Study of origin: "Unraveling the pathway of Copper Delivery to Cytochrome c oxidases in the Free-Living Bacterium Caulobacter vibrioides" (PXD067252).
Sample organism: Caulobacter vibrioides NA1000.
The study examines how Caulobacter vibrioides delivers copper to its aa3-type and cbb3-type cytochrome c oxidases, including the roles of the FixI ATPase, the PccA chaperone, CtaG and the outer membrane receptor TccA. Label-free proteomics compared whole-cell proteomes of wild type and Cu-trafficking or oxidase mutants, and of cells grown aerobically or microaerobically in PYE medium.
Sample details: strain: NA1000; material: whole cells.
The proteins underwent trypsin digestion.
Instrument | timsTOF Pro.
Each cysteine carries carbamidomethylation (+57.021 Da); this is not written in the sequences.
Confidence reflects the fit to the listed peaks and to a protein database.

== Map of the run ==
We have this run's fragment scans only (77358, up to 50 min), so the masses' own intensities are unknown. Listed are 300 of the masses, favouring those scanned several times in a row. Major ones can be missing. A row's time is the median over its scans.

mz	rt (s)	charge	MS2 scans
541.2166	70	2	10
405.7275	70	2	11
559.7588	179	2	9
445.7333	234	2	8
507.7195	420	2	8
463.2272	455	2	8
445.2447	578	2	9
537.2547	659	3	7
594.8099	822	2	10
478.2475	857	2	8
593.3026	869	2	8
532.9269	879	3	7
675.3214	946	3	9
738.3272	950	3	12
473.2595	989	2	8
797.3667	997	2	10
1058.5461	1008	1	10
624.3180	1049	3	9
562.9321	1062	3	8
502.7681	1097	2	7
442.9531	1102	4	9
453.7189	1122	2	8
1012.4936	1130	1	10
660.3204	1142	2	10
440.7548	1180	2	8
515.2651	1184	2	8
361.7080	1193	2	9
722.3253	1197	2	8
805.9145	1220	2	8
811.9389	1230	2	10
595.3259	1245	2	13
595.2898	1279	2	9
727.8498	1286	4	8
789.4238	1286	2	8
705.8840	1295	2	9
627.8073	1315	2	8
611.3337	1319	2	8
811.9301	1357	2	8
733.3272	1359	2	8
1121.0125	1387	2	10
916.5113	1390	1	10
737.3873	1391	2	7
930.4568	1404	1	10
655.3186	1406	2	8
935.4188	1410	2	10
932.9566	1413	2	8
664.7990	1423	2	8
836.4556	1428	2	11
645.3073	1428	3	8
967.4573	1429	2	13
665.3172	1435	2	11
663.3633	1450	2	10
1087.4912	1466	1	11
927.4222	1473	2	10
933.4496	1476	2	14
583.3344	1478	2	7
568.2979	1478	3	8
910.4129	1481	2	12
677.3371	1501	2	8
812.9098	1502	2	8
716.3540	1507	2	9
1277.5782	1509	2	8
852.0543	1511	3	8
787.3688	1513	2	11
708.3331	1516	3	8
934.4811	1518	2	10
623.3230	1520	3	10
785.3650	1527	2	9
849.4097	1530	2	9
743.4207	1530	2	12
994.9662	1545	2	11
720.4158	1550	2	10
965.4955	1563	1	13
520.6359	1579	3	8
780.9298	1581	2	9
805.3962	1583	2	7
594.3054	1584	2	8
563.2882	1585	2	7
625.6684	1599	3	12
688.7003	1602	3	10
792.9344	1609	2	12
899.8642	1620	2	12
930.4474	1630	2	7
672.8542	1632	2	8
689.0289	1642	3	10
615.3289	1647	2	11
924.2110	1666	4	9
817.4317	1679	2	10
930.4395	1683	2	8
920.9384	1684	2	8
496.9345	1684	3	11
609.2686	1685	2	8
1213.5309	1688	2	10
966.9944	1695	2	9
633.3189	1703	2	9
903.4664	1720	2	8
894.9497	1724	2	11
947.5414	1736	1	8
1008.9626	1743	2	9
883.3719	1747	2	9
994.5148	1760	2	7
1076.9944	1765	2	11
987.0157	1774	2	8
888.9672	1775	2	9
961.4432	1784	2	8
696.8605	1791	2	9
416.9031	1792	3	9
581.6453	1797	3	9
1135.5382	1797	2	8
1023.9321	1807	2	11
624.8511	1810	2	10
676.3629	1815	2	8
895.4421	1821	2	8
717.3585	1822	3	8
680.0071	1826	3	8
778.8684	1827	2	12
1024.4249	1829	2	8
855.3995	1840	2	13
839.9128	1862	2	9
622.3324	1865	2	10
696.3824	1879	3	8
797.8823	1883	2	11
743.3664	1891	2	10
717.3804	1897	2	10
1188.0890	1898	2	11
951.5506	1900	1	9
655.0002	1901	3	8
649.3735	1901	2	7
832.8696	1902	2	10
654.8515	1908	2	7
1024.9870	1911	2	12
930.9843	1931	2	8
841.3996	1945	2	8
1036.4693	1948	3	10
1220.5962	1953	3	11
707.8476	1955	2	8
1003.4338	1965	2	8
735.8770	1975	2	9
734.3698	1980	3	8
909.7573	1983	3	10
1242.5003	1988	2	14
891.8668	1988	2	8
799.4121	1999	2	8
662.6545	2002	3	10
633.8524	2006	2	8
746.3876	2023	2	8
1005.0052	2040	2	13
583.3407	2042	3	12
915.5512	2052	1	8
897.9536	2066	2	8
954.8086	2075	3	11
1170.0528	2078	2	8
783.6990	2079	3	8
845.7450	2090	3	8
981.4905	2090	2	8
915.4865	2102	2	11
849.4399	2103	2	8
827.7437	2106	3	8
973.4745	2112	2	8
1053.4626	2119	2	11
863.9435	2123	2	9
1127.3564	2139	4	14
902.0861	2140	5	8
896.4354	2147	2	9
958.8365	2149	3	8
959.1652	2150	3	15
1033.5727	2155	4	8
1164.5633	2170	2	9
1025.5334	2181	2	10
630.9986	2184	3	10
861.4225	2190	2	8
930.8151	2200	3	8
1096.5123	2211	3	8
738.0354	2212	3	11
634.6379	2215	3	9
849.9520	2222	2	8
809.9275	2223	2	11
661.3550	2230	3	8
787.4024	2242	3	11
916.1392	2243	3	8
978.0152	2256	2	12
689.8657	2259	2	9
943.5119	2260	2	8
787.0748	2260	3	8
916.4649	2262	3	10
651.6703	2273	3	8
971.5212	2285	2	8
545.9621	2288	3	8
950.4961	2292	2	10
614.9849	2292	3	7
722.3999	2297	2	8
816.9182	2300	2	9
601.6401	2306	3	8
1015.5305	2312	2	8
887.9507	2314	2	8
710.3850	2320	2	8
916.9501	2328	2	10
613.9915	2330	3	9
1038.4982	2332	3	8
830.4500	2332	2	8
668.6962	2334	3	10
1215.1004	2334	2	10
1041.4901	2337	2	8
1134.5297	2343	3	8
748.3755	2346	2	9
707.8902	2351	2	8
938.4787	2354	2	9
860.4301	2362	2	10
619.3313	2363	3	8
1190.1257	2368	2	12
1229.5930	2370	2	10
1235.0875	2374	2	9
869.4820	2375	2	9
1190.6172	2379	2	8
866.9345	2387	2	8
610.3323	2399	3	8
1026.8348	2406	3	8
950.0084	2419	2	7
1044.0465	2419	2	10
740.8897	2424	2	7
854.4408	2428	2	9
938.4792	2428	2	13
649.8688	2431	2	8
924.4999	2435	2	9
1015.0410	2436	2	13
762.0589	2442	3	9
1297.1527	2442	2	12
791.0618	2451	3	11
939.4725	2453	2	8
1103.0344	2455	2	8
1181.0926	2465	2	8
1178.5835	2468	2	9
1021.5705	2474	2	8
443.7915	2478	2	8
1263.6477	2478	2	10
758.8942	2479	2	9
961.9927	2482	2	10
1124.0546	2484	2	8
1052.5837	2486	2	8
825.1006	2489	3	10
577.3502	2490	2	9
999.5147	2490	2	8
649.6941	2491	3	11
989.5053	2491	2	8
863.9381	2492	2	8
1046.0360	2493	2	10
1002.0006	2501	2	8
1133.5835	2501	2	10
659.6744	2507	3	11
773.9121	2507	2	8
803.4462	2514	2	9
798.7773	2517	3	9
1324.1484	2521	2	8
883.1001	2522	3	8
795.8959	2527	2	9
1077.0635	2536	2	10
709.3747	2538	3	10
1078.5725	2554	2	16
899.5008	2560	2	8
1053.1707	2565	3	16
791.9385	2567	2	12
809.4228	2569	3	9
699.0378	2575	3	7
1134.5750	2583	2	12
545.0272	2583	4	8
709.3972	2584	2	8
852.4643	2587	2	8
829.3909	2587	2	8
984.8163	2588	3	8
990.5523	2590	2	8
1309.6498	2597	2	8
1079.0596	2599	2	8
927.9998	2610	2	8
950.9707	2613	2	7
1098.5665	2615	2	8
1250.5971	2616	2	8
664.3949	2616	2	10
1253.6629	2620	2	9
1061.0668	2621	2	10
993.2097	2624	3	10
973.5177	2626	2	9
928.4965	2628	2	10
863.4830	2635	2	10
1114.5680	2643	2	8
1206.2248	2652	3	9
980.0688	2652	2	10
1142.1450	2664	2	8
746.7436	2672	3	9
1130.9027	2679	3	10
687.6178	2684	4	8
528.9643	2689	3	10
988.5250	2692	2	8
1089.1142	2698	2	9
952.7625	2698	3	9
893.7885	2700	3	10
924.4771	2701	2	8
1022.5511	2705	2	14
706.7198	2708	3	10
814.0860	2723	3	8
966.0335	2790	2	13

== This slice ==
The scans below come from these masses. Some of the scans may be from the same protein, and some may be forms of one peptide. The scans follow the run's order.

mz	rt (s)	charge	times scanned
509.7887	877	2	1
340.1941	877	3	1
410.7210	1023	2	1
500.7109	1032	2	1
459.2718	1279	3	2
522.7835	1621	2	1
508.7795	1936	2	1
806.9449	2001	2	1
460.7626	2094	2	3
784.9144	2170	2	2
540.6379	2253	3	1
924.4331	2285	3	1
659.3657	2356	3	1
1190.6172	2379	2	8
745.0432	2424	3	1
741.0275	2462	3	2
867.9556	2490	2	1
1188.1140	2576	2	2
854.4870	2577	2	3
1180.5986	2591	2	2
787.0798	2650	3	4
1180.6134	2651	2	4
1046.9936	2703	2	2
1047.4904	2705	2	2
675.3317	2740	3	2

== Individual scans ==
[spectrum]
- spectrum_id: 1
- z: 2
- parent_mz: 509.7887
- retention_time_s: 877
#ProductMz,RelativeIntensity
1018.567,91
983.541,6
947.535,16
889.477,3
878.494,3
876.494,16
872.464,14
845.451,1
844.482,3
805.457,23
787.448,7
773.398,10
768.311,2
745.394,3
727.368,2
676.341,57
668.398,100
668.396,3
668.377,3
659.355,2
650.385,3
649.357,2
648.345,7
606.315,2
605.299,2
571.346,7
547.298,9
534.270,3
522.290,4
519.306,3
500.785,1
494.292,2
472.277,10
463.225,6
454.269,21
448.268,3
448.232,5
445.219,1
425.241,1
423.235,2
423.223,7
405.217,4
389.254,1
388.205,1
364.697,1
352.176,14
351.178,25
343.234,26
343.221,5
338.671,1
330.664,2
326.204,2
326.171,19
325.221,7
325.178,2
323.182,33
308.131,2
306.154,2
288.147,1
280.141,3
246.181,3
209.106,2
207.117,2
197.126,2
Marked peaks: 246.181 (y2), 280.141 (int AAH), 323.182 (a4), 325.221 (y3-H2O), 326.171 (int PVE), 326.204 (y3-NH3), 338.671 (b7 2+), 343.234 (y3), 351.178 (b4), 423.223 (int PVEP), 425.241 (int VEPV), 448.232 (b5), 454.269 (y4-H2O), 472.277 (y4), 500.785 (precursor-H2O 2+), 519.306 (a6), 522.290 (int PVEPV), 547.298 (b6), 571.346 (y5), 648.345 (a7), 650.385 (y6-H2O), 668.398 (y6), 676.341 (b7), 773.398 (b8), 787.448 (y7-H2O), 805.457 (y7), 872.464 (b9), 876.494 (y8), 947.535 (y9), 1018.567 (precursor)
Putative IDs:
1. AAAHPVEPVK (confident, 99%)

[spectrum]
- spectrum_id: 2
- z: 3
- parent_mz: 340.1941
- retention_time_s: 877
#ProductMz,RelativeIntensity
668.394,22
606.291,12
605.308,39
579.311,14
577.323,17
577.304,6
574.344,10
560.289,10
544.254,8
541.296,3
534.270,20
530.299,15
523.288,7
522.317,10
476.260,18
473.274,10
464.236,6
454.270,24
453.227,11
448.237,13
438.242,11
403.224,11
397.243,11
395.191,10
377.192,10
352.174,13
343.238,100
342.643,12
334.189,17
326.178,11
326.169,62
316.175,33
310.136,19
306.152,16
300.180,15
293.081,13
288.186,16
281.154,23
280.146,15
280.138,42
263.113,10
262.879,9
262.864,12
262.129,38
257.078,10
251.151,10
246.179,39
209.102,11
The same neutral mass as scan 1, at another charge and at about the same time. Recurring here: that scan's b5, y2, y3 and y6.
Marked peaks: 246.179 (y2), 280.138 (int AAH), 306.152 (int AHP), 326.169 (int PVE), 334.189 (precursor-H2O 3+), 343.238 (y3), 377.192 (int AAHP), 403.224 (y7 2+), 448.237 (b5), 454.270 (y4-H2O), 668.394 (y6)
Putative IDs:
1. AAAHPVEPVK (confident, 98%)

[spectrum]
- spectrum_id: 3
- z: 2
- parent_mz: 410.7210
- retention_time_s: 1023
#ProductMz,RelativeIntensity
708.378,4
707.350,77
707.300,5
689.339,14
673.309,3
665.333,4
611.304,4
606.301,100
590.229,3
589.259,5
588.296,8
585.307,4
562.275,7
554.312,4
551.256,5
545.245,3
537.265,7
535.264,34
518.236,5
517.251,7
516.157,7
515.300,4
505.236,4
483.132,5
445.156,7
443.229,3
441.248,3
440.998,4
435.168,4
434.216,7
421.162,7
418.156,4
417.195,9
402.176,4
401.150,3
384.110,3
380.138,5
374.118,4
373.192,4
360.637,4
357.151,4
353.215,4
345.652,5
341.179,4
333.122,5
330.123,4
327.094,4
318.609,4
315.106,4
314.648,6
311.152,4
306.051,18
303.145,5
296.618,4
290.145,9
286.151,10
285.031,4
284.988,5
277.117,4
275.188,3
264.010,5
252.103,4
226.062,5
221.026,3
Marked peaks: 333.122 (int ATC), 417.195 (y3-NH3), 434.216 (y3), 517.251 (y4-H2O), 518.236 (y4-NH3), 535.264 (y4), 588.296 (y5-H2O), 606.301 (y5), 689.339 (y6-H2O), 707.350 (y6)
Putative IDs:
1. LTATCVR (confident, 99%)

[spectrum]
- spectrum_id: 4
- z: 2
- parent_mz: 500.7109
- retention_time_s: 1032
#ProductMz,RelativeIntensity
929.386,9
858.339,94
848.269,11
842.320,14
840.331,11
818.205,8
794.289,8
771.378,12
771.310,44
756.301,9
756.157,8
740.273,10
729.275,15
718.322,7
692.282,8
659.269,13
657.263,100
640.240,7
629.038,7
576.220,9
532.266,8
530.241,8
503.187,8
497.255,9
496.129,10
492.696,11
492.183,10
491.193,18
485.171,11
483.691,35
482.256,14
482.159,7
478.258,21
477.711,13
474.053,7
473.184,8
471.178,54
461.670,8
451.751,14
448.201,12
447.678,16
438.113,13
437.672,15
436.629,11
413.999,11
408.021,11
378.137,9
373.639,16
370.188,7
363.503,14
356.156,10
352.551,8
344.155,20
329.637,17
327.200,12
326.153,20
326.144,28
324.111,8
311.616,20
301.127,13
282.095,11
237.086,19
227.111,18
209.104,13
Marked peaks: 209.104 (y2-H2O), 227.111 (y2), 326.144 (b4-H2O), 344.155 (b4), 356.156 (y3), 471.178 (y4), 503.187 (int SNWD), 530.241 (b5), 657.263 (y5), 756.301 (b7-H2O), 771.310 (y6), 840.331 (y7-H2O), 858.339 (y7), 929.386 (y8)
Putative IDs:
1. AASNWDEAH (confident, 99%)

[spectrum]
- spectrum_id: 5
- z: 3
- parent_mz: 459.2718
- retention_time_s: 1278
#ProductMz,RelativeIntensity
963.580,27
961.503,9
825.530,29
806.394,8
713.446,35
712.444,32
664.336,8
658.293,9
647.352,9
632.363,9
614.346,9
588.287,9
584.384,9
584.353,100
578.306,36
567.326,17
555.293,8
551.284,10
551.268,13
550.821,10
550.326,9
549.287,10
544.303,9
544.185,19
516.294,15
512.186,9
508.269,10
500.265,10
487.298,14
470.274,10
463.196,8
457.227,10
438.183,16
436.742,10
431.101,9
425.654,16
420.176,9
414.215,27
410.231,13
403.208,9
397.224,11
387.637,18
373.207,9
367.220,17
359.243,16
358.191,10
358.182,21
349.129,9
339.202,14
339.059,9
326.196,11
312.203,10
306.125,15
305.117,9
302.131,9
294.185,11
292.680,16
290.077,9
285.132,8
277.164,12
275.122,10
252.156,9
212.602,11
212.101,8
Marked peaks: 292.680 (y5 2+), 339.202 (int PQL), 359.243 (y3), 367.220 (y9 3+), 414.215 (b3), 436.742 (b7-NH3 2+), 470.274 (y4-NH3), 487.298 (y4), 550.326 (y9 2+), 551.268 (b4), 567.326 (y5-NH3), 584.353 (y5), 712.444 (y6), 825.530 (y7)
Putative IDs:
1. LYHHLKPQLAR (confident, 99%)

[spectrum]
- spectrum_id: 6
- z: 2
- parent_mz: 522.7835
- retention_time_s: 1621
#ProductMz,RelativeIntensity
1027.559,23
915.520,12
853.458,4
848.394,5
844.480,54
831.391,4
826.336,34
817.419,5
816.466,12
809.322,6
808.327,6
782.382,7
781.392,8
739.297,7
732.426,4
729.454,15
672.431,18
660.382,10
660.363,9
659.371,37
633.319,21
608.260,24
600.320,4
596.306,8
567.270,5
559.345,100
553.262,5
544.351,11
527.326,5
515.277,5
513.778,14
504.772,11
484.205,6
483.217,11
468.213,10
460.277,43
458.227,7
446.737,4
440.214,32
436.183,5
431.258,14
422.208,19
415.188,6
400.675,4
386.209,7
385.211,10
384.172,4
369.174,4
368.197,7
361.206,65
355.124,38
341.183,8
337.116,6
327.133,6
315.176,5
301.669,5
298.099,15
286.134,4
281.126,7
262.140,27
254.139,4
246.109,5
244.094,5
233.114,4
Marked peaks: 244.094 (int ADG), 262.140 (y2), 355.124 (b4-H2O), 361.206 (y3), 385.211 (int DGIV), 460.277 (y4), 468.213 (b5-H2O), 513.778 (precursor-H2O 2+), 559.345 (y5), 672.431 (y6), 729.454 (y7), 844.480 (y8), 915.520 (y9)
Putative IDs:
1. EADGIVVVDK (confident, 99%)

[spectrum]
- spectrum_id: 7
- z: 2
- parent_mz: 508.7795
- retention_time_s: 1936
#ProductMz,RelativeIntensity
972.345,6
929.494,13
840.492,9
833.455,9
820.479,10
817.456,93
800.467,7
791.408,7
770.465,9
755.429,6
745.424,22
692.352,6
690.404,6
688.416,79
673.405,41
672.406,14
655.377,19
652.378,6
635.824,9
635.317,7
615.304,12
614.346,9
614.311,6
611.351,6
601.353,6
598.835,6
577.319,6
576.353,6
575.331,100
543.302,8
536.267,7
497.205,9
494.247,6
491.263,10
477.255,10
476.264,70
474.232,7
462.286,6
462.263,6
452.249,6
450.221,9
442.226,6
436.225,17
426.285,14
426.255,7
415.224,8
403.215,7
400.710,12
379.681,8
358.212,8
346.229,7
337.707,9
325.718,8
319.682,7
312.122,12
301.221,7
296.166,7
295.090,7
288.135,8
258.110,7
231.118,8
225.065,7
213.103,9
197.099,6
Marked peaks: 258.110 (int QE), 312.122 (b3-NH3), 426.285 (int LVGR), 442.226 (b4), 476.264 (y4), 575.331 (y5), 688.416 (y6), 817.456 (y7), 833.455 (b8-H2O)
Putative IDs:
1. AQELVGRPF (confident, 98%)

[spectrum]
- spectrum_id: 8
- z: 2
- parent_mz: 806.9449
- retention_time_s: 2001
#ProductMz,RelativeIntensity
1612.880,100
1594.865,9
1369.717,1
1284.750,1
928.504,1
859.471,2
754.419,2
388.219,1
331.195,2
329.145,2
Marked peaks: 329.145 (b3), 331.195 (y3), 388.219 (y4), 754.419 (b7), 859.471 (y8), 1284.750 (y12), 1369.717 (b13), 1612.880 (precursor)
Putative IDs:
1. AQELVGRPFNLGSPK (fairly confident, 90%)

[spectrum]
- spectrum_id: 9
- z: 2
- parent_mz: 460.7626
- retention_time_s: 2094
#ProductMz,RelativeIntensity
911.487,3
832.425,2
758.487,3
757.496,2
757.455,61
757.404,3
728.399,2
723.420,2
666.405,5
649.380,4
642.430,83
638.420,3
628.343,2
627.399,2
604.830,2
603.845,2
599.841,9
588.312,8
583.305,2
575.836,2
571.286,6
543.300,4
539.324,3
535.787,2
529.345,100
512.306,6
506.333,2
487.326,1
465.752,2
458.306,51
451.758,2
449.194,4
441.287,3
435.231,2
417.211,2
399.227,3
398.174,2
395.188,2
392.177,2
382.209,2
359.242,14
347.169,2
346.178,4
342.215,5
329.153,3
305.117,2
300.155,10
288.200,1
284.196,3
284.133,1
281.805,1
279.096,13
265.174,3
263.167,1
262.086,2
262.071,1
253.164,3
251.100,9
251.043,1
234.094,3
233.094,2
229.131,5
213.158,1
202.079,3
Marked peaks: 213.158 (int VL), 229.131 (y2-NH3), 251.100 (a2), 265.174 (y5 2+), 279.096 (b2), 284.196 (int IAV), 300.155 (int DIA), 342.215 (y3-NH3), 359.242 (y3), 392.177 (b3), 441.287 (y4-NH3), 451.758 (precursor-H2O 2+), 458.306 (y4), 529.345 (y5), 642.430 (y6), 728.399 (b7-H2O), 757.455 (y7)
Putative IDs:
1. YDIAVLAR (confident, 99%)

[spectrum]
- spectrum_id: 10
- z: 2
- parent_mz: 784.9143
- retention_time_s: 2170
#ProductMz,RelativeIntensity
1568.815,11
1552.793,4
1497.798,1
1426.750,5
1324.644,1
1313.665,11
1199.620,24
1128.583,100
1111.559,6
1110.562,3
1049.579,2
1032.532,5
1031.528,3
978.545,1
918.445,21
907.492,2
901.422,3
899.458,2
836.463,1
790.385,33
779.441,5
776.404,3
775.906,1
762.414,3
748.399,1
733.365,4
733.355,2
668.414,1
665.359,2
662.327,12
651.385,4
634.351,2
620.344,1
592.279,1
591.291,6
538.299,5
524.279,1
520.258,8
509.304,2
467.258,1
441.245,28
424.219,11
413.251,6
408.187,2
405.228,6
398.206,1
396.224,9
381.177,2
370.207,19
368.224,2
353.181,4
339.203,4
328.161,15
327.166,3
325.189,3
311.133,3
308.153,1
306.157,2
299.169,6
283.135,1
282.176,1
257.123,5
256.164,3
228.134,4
Marked peaks: 228.134 (int IN), 256.164 (b3), 257.123 (int QGA), 299.169 (int AIN), 306.157 (y2), 328.161 (int QGAA), 339.203 (int PIQ), 353.181 (b4-NH3), 370.207 (b4), 396.224 (int INAP), 405.228 (y3), 413.251 (a5), 424.219 (b5-NH3), 441.245 (b5), 467.258 (int PIQGA), 520.258 (y4), 538.299 (b6), 591.291 (y5), 634.351 (b7-NH3), 651.385 (b7), 662.327 (y6), 733.365 (y7), 762.414 (b8-NH3), 775.906 (precursor-H2O 2+), 776.404 (precursor-NH3 2+), 779.441 (b8), 790.385 (y8), 836.463 (b9), 901.422 (y9-NH3), 907.492 (b10), 918.445 (y9), 978.545 (b11), 1031.528 (y10), 1049.579 (b12), 1110.562 (y11-H2O), 1111.559 (y11-NH3), 1128.583 (y11), 1199.620 (y12), 1313.665 (y13), 1426.750 (y14), 1497.798 (y15), 1568.815 (precursor)
Putative IDs:
1. AAINAPIQGAAADVMR (confident, 99%)

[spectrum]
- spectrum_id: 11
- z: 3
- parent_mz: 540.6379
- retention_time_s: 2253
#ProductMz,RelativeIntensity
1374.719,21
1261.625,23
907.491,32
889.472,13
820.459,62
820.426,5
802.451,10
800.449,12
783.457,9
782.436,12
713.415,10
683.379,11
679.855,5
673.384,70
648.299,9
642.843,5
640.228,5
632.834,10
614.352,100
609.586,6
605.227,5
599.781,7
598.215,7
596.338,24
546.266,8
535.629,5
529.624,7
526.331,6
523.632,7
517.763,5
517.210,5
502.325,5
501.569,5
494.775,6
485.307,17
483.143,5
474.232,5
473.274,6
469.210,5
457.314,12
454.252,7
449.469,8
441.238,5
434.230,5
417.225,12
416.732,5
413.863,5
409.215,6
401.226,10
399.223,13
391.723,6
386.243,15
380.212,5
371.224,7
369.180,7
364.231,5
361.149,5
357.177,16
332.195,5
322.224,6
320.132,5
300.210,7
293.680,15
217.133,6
Marked peaks: 357.177 (int NEI), 386.243 (b4), 391.723 (b8-H2O 2+), 399.223 (int IGVE), 454.252 (y8 2+), 457.314 (a5), 485.307 (b5), 494.775 (y9-H2O 2+), 502.325 (y4), 596.338 (b6-H2O), 614.352 (b6), 673.384 (y6), 713.415 (b7), 782.436 (b8-H2O), 800.449 (b8), 802.451 (y7-H2O), 820.459 (y7), 889.472 (y8-H2O), 907.491 (y8)
Putative IDs:
1. KSIGVEVSFGNEILK (confident, 99%)

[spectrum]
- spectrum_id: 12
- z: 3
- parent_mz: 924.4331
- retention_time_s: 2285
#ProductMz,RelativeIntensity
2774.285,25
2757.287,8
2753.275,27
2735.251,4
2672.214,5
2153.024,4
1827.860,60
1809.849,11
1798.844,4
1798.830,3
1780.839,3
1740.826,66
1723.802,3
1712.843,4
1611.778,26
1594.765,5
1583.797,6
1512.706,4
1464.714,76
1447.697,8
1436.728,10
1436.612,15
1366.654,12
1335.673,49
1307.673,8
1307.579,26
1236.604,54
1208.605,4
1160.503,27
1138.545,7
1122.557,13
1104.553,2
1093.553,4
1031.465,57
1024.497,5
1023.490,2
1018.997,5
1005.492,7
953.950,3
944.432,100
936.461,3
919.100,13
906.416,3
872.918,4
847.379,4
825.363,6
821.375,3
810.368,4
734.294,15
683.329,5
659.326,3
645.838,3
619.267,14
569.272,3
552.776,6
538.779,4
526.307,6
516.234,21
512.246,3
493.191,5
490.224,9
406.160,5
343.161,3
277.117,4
Marked peaks: 277.117 (int EF), 343.161 (int NVE), 406.160 (int EFE), 490.224 (y4), 493.191 (int EFES), 512.246 (b10 2+), 516.234 (y9 2+), 526.307 (b5), 552.776 (b11-H2O 2+), 619.267 (y5), 659.326 (b13-H2O 2+), 734.294 (y6), 825.363 (y14 2+), 847.379 (y7), 936.461 (b9), 944.432 (y8), 953.950 (b18-H2O 2+), 1005.492 (b10-H2O), 1023.490 (b10), 1031.465 (y9), 1104.553 (b11-H2O), 1122.557 (b11), 1160.503 (y10), 1208.605 (a12), 1236.604 (b12), 1307.579 (y11), 1307.673 (a13), 1335.673 (b13), 1436.612 (y12), 1436.728 (a14), 1447.697 (b14-NH3), 1464.714 (b14), 1583.797 (a15), 1594.765 (b15-NH3), 1611.778 (b15), 1723.802 (b16-NH3), 1740.826 (b16), 1809.849 (b17-H2O), 1827.860 (b17), 2153.024 (b20), 2672.214 (y24)
Putative IDs:
1. VPVMVGHSESVNVEFESPLDEDEAR (confident, 99%)

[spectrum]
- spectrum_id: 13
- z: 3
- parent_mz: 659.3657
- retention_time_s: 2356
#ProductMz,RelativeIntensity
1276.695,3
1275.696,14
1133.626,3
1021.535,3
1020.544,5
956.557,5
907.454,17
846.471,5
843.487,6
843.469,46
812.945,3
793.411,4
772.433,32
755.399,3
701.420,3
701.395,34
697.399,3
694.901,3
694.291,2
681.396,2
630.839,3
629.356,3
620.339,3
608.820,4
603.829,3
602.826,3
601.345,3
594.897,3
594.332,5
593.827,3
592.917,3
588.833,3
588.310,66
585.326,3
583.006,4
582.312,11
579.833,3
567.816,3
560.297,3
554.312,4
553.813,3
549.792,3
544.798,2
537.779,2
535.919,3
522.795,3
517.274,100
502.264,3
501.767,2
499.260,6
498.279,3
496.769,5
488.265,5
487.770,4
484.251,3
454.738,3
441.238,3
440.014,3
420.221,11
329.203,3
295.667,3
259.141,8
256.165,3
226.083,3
Marked peaks: 256.165 (int IAA), 259.141 (y5 2+), 420.221 (y4), 499.260 (y5-H2O), 501.767 (b9-H2O 2+), 502.264 (b9-NH3 2+), 517.274 (y5), 588.310 (y6), 593.827 (b11-H2O 2+), 694.901 (b13 2+), 701.395 (y7), 755.399 (y8-NH3), 772.433 (y8), 793.411 (b7), 843.469 (y9), 907.454 (b8), 956.557 (y10), 1020.544 (b9), 1133.626 (b10), 1275.696 (b12), 1276.695 (b12 isotope)
Putative IDs:
1. LKGTYTENLIAAIAPSTGR (confident, 99%)

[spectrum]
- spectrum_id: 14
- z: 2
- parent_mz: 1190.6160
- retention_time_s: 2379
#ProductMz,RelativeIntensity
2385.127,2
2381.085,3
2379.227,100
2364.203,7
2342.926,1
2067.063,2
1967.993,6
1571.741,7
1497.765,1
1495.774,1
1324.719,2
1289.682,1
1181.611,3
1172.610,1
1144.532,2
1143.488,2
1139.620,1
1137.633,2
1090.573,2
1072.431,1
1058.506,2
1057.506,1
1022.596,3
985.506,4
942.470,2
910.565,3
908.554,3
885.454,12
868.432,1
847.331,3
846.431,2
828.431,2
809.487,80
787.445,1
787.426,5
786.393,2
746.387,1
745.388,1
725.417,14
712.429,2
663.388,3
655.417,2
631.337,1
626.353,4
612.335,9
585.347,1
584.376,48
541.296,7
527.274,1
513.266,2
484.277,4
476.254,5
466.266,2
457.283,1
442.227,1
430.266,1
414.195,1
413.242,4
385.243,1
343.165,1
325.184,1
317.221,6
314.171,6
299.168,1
Marked peaks: 314.171 (b3), 317.221 (y3), 385.243 (a4), 413.242 (b4), 414.195 (int DVQA), 442.227 (int VDVQ), 541.296 (b5), 584.376 (y6), 612.335 (b6), 655.417 (y7), 712.429 (y8), 725.417 (b7), 809.487 (y9), 868.432 (b8-NH3), 885.454 (b8), 908.554 (y10), 942.470 (b9), 1022.596 (y11), 1057.506 (b10), 1058.506 (b10 isotope), 1137.633 (y12), 1144.532 (b11), 1181.611 (precursor-H2O 2+), 1495.774 (y16), 1571.741 (b15), 1967.993 (y20), 2067.063 (y21)
Putative IDs:
1. VVDVQALCGDSVDNVPGAPGIGIK (confident, 99%)
Further peaks fit a co-eluting peptide: TPITAFNTTTGAITTTPTISDVR/2 at m/z 1190.12, with 484.277 (b5), 745.388 (b7), 787.426 (y7), 846.431 (b8), 1090.573 (y10), 1289.682 (b13)

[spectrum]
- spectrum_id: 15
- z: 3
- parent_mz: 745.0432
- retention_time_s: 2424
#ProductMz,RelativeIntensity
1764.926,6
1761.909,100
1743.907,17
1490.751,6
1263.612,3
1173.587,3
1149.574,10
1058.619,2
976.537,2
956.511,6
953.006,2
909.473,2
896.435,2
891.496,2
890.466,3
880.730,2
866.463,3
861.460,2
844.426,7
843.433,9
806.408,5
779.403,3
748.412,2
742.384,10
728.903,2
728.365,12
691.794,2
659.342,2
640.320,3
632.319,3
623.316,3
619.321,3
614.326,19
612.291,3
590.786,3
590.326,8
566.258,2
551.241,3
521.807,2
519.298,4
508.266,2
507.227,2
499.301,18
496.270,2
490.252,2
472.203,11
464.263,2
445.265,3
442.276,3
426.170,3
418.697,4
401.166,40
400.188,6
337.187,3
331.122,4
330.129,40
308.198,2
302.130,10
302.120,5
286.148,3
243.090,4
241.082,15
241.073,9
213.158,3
Marked peaks: 241.082 (b2-H2O), 302.130 (a3), 308.198 (int PPL), 330.129 (b3), 337.187 (int AAPP), 401.166 (b4), 442.276 (y4), 472.203 (b5), 499.301 (y5), 551.241 (b6-H2O), 590.326 (int PPLPNA), 614.326 (y6), 742.384 (y7), 843.433 (y8), 956.511 (y9), 1743.907 (y17-H2O), 1761.909 (y17)
Putative IDs:
1. (+42.01)-TDAAAPPLPNASELTQDGPAVR (fairly confident, 90%)

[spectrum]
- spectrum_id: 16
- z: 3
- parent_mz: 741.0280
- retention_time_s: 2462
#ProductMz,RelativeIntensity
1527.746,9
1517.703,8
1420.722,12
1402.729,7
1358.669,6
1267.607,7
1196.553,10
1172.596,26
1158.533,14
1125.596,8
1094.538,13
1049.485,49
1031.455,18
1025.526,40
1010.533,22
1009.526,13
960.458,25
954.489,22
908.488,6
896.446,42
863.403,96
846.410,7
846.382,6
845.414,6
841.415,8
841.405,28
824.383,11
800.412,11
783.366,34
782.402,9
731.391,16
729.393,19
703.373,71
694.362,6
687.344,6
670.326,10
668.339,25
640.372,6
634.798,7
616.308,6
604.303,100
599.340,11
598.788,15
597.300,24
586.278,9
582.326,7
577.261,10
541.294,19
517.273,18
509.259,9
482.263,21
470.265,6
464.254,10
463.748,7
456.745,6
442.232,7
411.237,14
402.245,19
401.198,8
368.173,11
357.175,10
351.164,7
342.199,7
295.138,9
Marked peaks: 402.245 (y3), 442.232 (b4), 517.273 (y4), 541.294 (b5), 604.303 (y5), 703.373 (y6), 824.383 (b8-NH3), 841.405 (b8), 846.382 (y7-NH3), 863.403 (y7), 954.489 (b9), 1025.526 (b10), 1049.485 (y8), 1172.596 (b11), 1196.553 (y9), 1358.669 (b12)
Putative IDs:
1. KDPTVENGLAFWCVSDNLR (confident, 99%)

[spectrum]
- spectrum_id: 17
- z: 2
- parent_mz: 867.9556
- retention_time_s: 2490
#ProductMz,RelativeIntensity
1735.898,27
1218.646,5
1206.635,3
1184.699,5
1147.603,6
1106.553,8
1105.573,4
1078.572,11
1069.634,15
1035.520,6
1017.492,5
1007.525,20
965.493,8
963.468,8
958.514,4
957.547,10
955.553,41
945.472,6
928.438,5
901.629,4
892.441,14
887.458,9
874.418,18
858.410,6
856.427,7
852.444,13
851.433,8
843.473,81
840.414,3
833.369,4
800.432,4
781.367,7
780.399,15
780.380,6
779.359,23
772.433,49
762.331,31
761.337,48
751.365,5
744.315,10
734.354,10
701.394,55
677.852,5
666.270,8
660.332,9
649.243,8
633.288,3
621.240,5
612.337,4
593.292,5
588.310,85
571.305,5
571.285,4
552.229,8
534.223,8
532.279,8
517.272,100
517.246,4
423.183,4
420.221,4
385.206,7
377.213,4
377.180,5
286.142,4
Relative to scan 13, this peptide measures about 241.18 Da lighter. The peaks in common include that scan's y4, y5, y6, y7, y8 and y9. Moved by the same mass: that scan's b7 to 552.229 (b5 here), b8 to 666.270 (b6 here), b9 to 779.359 (b7 here), b10 to 892.441 (b8 here).
Marked peaks: 286.142 (int PST), 420.221 (y4), 423.183 (b4), 517.272 (y5), 534.223 (b5-H2O), 552.229 (b5), 571.285 (y6-NH3), 588.310 (y6), 649.243 (b6-NH3), 666.270 (b6), 701.394 (y7), 751.365 (a7), 761.337 (b7-H2O), 762.331 (b7-NH3), 772.433 (y8), 779.359 (b7), 780.399 (y15-NH3 2+), 843.473 (y9), 874.418 (b8-H2O), 892.441 (b8), 945.472 (b9-H2O), 963.468 (b9), 1017.492 (b10-NH3), 1069.634 (y11), 1147.603 (b11), 1218.646 (b12)
Putative IDs:
1. GTYTENLIAAIAPSTGR (confident, 99%)

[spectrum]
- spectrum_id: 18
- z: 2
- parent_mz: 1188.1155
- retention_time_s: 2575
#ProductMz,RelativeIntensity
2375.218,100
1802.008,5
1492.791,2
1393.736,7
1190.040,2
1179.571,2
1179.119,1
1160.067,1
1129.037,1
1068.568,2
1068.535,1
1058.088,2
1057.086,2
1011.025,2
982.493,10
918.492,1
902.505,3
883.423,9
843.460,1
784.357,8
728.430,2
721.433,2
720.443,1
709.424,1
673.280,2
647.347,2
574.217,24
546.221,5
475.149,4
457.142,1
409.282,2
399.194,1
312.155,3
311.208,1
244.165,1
Marked peaks: 244.165 (y2), 312.155 (int PDV), 409.282 (int VPLV), 457.142 (b4-H2O), 475.149 (b4), 546.221 (a5), 574.217 (b5), 728.430 (y7), 784.357 (b7), 883.423 (b8), 918.492 (b9-CH4SO), 982.493 (b9), 1057.086 (y20 2+), 1068.568 (y10), 1393.736 (y13), 1492.791 (y14), 1802.008 (y17), 2375.218 (precursor)
Putative IDs:
1. M(+15.99)DPDVPLVVPEVNPEAVNSLPK (tentative, 45%)
2. M(+15.99)DPDVPLVVPEVNPEAVNSIPK (tentative, 45%)

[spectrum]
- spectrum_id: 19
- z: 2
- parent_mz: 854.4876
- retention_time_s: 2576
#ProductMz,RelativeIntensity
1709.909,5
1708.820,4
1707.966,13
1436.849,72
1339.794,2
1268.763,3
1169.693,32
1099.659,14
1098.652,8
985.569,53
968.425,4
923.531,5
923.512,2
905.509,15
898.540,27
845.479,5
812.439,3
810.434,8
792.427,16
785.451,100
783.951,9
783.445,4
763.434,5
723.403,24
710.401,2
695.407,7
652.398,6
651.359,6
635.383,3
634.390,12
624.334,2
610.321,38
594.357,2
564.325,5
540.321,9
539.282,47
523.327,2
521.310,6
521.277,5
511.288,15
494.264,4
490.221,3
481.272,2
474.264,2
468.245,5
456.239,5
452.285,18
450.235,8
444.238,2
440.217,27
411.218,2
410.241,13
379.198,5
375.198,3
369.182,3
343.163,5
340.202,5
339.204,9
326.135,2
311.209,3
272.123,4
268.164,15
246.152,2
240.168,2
Marked peaks: 246.152 (y2), 268.164 (int PAV), 272.123 (b3), 339.204 (int PAVA), 369.182 (b4), 375.198 (y3), 440.217 (b5), 452.285 (int PAVAL), 474.264 (y4), 511.288 (a6), 521.277 (b6-H2O), 539.282 (b6), 610.321 (b7), 695.407 (a8), 710.401 (y14-NH3 2+), 723.403 (b8), 783.445 (y15 2+), 785.451 (y7), 792.427 (b9-H2O), 810.434 (b9), 845.479 (precursor-H2O 2+), 898.540 (y8), 905.509 (b10-H2O), 923.512 (b10), 985.569 (y9), 1098.652 (y10), 1169.693 (y11), 1268.763 (y12), 1339.794 (y13), 1436.849 (y14), 1707.966 (precursor)
Putative IDs:
1. AAEPAVALSIPLTVEAR (confident, 99%)

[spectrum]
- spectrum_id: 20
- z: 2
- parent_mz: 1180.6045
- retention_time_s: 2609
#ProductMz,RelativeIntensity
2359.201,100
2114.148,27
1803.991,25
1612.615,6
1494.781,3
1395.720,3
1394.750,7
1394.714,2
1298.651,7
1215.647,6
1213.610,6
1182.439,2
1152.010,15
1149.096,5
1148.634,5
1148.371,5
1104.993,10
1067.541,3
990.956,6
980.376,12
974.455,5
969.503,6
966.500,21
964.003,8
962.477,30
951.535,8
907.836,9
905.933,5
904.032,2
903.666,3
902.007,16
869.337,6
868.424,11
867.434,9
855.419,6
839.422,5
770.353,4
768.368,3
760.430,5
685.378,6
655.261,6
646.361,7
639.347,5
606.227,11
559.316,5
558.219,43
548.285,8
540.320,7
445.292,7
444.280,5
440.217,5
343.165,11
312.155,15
Marked peaks: 312.155 (int PDV), 343.165 (int EVN), 440.217 (int PEVN), 444.280 (y4), 558.219 (b5), 559.316 (y5), 768.368 (b7), 867.434 (b8), 902.007 (y17 2+), 951.535 (y18 2+), 966.500 (b9), 1394.714 (y13), 1395.720 (y13 isotope), 2114.148 (y20)
Putative IDs:
1. MDPDVPLVVPEVNPEAVN(+0.98)SLPK (doubtful, 35%)
2. MDPDVPLVVPEVNPEAVN(+0.98)SIPK (doubtful, 35%)

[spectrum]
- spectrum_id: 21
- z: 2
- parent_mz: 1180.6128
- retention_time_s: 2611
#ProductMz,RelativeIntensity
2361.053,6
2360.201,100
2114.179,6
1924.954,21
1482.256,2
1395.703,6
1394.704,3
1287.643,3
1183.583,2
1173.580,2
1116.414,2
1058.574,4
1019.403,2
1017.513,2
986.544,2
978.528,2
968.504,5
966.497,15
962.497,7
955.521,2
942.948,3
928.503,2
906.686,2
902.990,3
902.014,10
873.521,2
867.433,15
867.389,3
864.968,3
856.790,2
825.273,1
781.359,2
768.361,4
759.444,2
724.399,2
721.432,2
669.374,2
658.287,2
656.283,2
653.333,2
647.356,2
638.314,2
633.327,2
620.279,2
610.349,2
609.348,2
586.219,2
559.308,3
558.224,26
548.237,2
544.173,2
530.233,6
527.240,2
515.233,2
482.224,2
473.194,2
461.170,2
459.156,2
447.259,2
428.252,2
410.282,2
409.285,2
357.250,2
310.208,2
Marked peaks: 357.250 (y3), 459.156 (b4), 530.233 (a5), 558.224 (b5), 559.308 (y5), 768.361 (b7), 867.433 (b8), 902.014 (y17 2+), 955.521 (y9), 966.497 (b9), 1394.704 (y13), 2114.179 (y20), 2360.201 (precursor)
Putative IDs:
1. MDPDVPLVVPEVNPEAVN(+0.98)SLPK (doubtful, 20%)
2. MDPDVPLVVPEVNPEAVN(+0.98)SIPK (doubtful, 20%)

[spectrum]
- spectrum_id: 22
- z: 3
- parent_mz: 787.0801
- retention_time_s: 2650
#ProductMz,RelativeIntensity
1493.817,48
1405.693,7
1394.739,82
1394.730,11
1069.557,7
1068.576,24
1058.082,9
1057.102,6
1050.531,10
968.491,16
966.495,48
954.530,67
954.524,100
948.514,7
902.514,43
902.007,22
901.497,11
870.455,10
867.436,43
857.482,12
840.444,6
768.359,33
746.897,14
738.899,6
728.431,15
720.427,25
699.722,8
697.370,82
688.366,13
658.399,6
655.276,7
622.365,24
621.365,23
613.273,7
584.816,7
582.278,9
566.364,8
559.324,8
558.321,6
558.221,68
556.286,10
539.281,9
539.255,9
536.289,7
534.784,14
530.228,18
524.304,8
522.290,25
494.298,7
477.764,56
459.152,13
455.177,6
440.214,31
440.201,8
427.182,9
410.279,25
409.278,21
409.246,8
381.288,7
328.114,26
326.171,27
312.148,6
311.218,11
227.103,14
Marked peaks: 227.103 (int PE), 326.171 (int VPE), 328.114 (int DPD), 409.278 (int VPLV), 427.182 (int DPDV), 440.214 (int PEVN), 459.152 (b4), 477.764 (y9 2+), 522.290 (int PDVPL), 530.228 (a5), 534.784 (y10 2+), 558.221 (b5), 558.321 (y5), 655.276 (b6), 688.366 (y13-H2O 2+), 697.370 (y13 2+), 728.431 (y7), 746.897 (y14 2+), 768.359 (b7), 840.444 (y8-NH3), 857.482 (y8), 867.436 (b8), 901.497 (y17 2+), 902.007 (y17 2+ isotope), 902.514 (y17 2+ 2nd isotope), 954.524 (y9), 966.495 (b9), 1068.576 (y10), 1405.693 (b13)
Putative IDs:
1. MDPDVPLVVPEVNPEAVNSLPK (tentative, 50%)
2. MDPDVPLVVPEVNPEAVNSIPK (tentative, 50%)

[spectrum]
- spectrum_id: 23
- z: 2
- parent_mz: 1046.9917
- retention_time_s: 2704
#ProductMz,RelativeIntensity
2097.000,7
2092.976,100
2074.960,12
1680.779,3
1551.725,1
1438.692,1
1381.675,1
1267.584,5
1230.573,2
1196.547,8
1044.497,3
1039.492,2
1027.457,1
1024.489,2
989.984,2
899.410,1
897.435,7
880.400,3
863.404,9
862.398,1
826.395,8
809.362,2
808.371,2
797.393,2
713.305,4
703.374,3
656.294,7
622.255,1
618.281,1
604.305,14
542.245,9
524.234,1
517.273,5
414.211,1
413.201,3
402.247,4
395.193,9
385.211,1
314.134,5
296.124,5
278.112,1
Relative to scan 16, this peptide measures about 128.09 Da lighter. Recurring here: that scan's y3, y4, y5, y6, y7 and y9. Moved by the same mass: that scan's b4 to 314.134 (b3 here), b5 to 413.201 (b4 here), b8 to 713.305 (b7 here), b9 to 826.395 (b8 here), b10 to 897.435 (b9 here).
Marked peaks: 296.124 (b3-H2O), 314.134 (b3), 385.211 (a4), 395.193 (b4-H2O), 402.247 (y3), 413.201 (b4), 517.273 (y4), 524.234 (b5-H2O), 542.245 (b5), 604.305 (y5), 656.294 (b6), 703.374 (y6), 713.305 (b7), 808.371 (b8-H2O), 809.362 (b8-NH3), 826.395 (b8), 863.404 (y7), 880.400 (b9-NH3), 897.435 (b9), 1027.457 (b10-NH3), 1044.497 (b10), 1196.547 (y9), 1230.573 (b11), 1267.584 (y10), 1551.725 (y13), 1680.779 (y14), 2092.976 (precursor)
Putative IDs:
1. DPTVENGLAFWCVSDNLR (confident, 99%)

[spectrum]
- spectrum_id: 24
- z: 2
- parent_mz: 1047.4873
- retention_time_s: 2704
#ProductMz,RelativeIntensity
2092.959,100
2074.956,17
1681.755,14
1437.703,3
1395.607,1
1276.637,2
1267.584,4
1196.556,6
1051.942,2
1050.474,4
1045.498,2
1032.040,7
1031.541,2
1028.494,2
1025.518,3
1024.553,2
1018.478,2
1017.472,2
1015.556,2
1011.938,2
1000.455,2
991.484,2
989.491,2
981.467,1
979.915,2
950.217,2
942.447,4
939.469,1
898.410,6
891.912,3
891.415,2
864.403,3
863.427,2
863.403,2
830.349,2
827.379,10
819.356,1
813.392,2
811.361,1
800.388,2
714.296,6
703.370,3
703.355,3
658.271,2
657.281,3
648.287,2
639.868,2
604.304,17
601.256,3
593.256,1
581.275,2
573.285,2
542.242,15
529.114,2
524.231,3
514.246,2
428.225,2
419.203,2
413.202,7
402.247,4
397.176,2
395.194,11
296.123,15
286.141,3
Relative to scan 23, the neutral mass is about 0.99 Da heavier. The peaks in common include that scan's b4, b5, y3, y5, y6, y7, y9 and y10. Moved by the same mass: that scan's b6 to 657.281, b7 to 714.296, b8 to 827.379, b9 to 898.410, b10 to 1045.498.
Marked peaks: 286.141 (a3), 296.123 (b3-H2O), 395.194 (b4-H2O), 402.247 (y3), 413.202 (b4), 524.231 (b5-H2O), 542.242 (b5), 593.256 (int FWCV), 604.304 (y5), 657.281 (b6), 703.370 (y6), 714.296 (b7), 827.379 (b8), 863.403 (y7), 898.410 (b9), 981.467 (y17-NH3 2+), 1045.498 (b10), 1196.556 (y9), 1267.584 (y10), 1437.703 (y12), 1681.755 (y14)
Putative IDs:
1. DPTVEN(+0.98)GLAFWCVSDNLR (confident, 99%)

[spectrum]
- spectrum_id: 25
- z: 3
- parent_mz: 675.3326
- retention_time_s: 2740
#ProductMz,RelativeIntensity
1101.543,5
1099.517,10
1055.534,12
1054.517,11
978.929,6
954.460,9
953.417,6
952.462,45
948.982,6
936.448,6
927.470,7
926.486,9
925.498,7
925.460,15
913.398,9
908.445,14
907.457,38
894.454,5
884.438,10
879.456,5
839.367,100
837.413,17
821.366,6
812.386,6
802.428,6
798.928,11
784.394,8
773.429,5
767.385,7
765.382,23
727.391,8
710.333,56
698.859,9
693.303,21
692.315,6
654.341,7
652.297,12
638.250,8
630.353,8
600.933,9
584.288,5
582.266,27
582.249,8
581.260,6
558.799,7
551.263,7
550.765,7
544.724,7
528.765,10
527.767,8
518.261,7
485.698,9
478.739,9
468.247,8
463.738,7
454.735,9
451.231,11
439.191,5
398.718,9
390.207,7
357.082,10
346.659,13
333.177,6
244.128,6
Marked peaks: 244.128 (int DK), 346.659 (y5-H2O 2+), 451.231 (y3), 518.261 (int FLEQ), 527.767 (b10-H2O 2+), 581.260 (b5-H2O), 582.249 (b5-NH3), 582.266 (y4), 652.297 (b6-H2O), 654.341 (int PDKEAL), 692.315 (y5-H2O), 693.303 (y5-NH3), 710.333 (y5), 765.382 (b7-H2O), 821.366 (y6-H2O), 837.413 (b8-NH3), 839.367 (y6), 907.457 (b9-H2O), 908.445 (b9-NH3), 925.460 (b9), 952.462 (y7), 1054.517 (b10-H2O), 1099.517 (y8)
Putative IDs:
1. EPDKEALAAFLEQMEFR (fairly confident, 90%)

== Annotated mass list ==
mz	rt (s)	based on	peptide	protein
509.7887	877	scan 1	AAAHPVEPVK	polA
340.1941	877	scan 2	AAAHPVEPVK	polA
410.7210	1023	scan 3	LTATCVR	asd
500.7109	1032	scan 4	AASNWDEAH	polA
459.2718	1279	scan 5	LYHHLKPQLAR	polA
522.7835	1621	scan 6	EADGIVVVDK	asd
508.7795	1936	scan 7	AQELVGRPF	polA
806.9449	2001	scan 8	AQELVGRPFNLGSPK	polA
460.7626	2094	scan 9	YDIAVLAR	polA
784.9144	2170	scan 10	AAINAPIQGAAADVMR	polA
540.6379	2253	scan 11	KSIGVEVSFGNEILK	asd
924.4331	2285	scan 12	VPVMVGHSESVNVEFESPLDEDEAR	asd
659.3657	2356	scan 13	LKGTYTENLIAAIAPSTGR	polA
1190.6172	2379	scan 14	VVDVQALCGDSVDNVPGAPGIGIK	polA
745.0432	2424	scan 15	(+42.01)-TDAAAPPLPNASELTQDGPAVR	polA
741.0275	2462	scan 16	KDPTVENGLAFWCVSDNLR	asd
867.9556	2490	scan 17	GTYTENLIAAIAPSTGR	polA
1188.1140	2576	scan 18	M(+15.99)DPDVPLVVPEVNPEAVNSLPK (I or L uncertain)	asd
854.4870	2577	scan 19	AAEPAVALSIPLTVEAR	polA
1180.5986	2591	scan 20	MDPDVPLVVPEVNPEAVN(+0.98)SLPK (only a guess)	asd, if the peptide is right
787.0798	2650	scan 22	MDPDVPLVVPEVNPEAVNSLPK (I or L uncertain)	asd
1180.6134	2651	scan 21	MDPDVPLVVPEVNPEAVN(+0.98)SLPK (only a guess)	asd, if the peptide is right
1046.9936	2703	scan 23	DPTVENGLAFWCVSDNLR	asd
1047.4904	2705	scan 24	DPTVEN(+0.98)GLAFWCVSDNLR	asd
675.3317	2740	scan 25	EPDKEALAAFLEQMEFR	polA

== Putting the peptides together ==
- Scans 1, 2, 4, 5, 7, 8, 9, 10, 13, 14, 15, 17, 19 and 25: 13 peptides of DNA polymerase I (polA, A0A0H3CCK5). These scans cover residues 2-23, 195-218, 282-298, 339-348, 456-463, 540-550, 601-615, 667-685, 873-888 and 938-963 of its 963 residues.
- Scans 3, 6, 11, 12, 16, 18, 22, 23 and 24: 7 peptides of Aspartate-semialdehyde dehydrogenase (asd, A0A0H3C356). These scans cover residues 39-53, 100-121, 228-259, 264-273 and 298-316 of its 342 residues. Scans 20 and 21 may belong here too.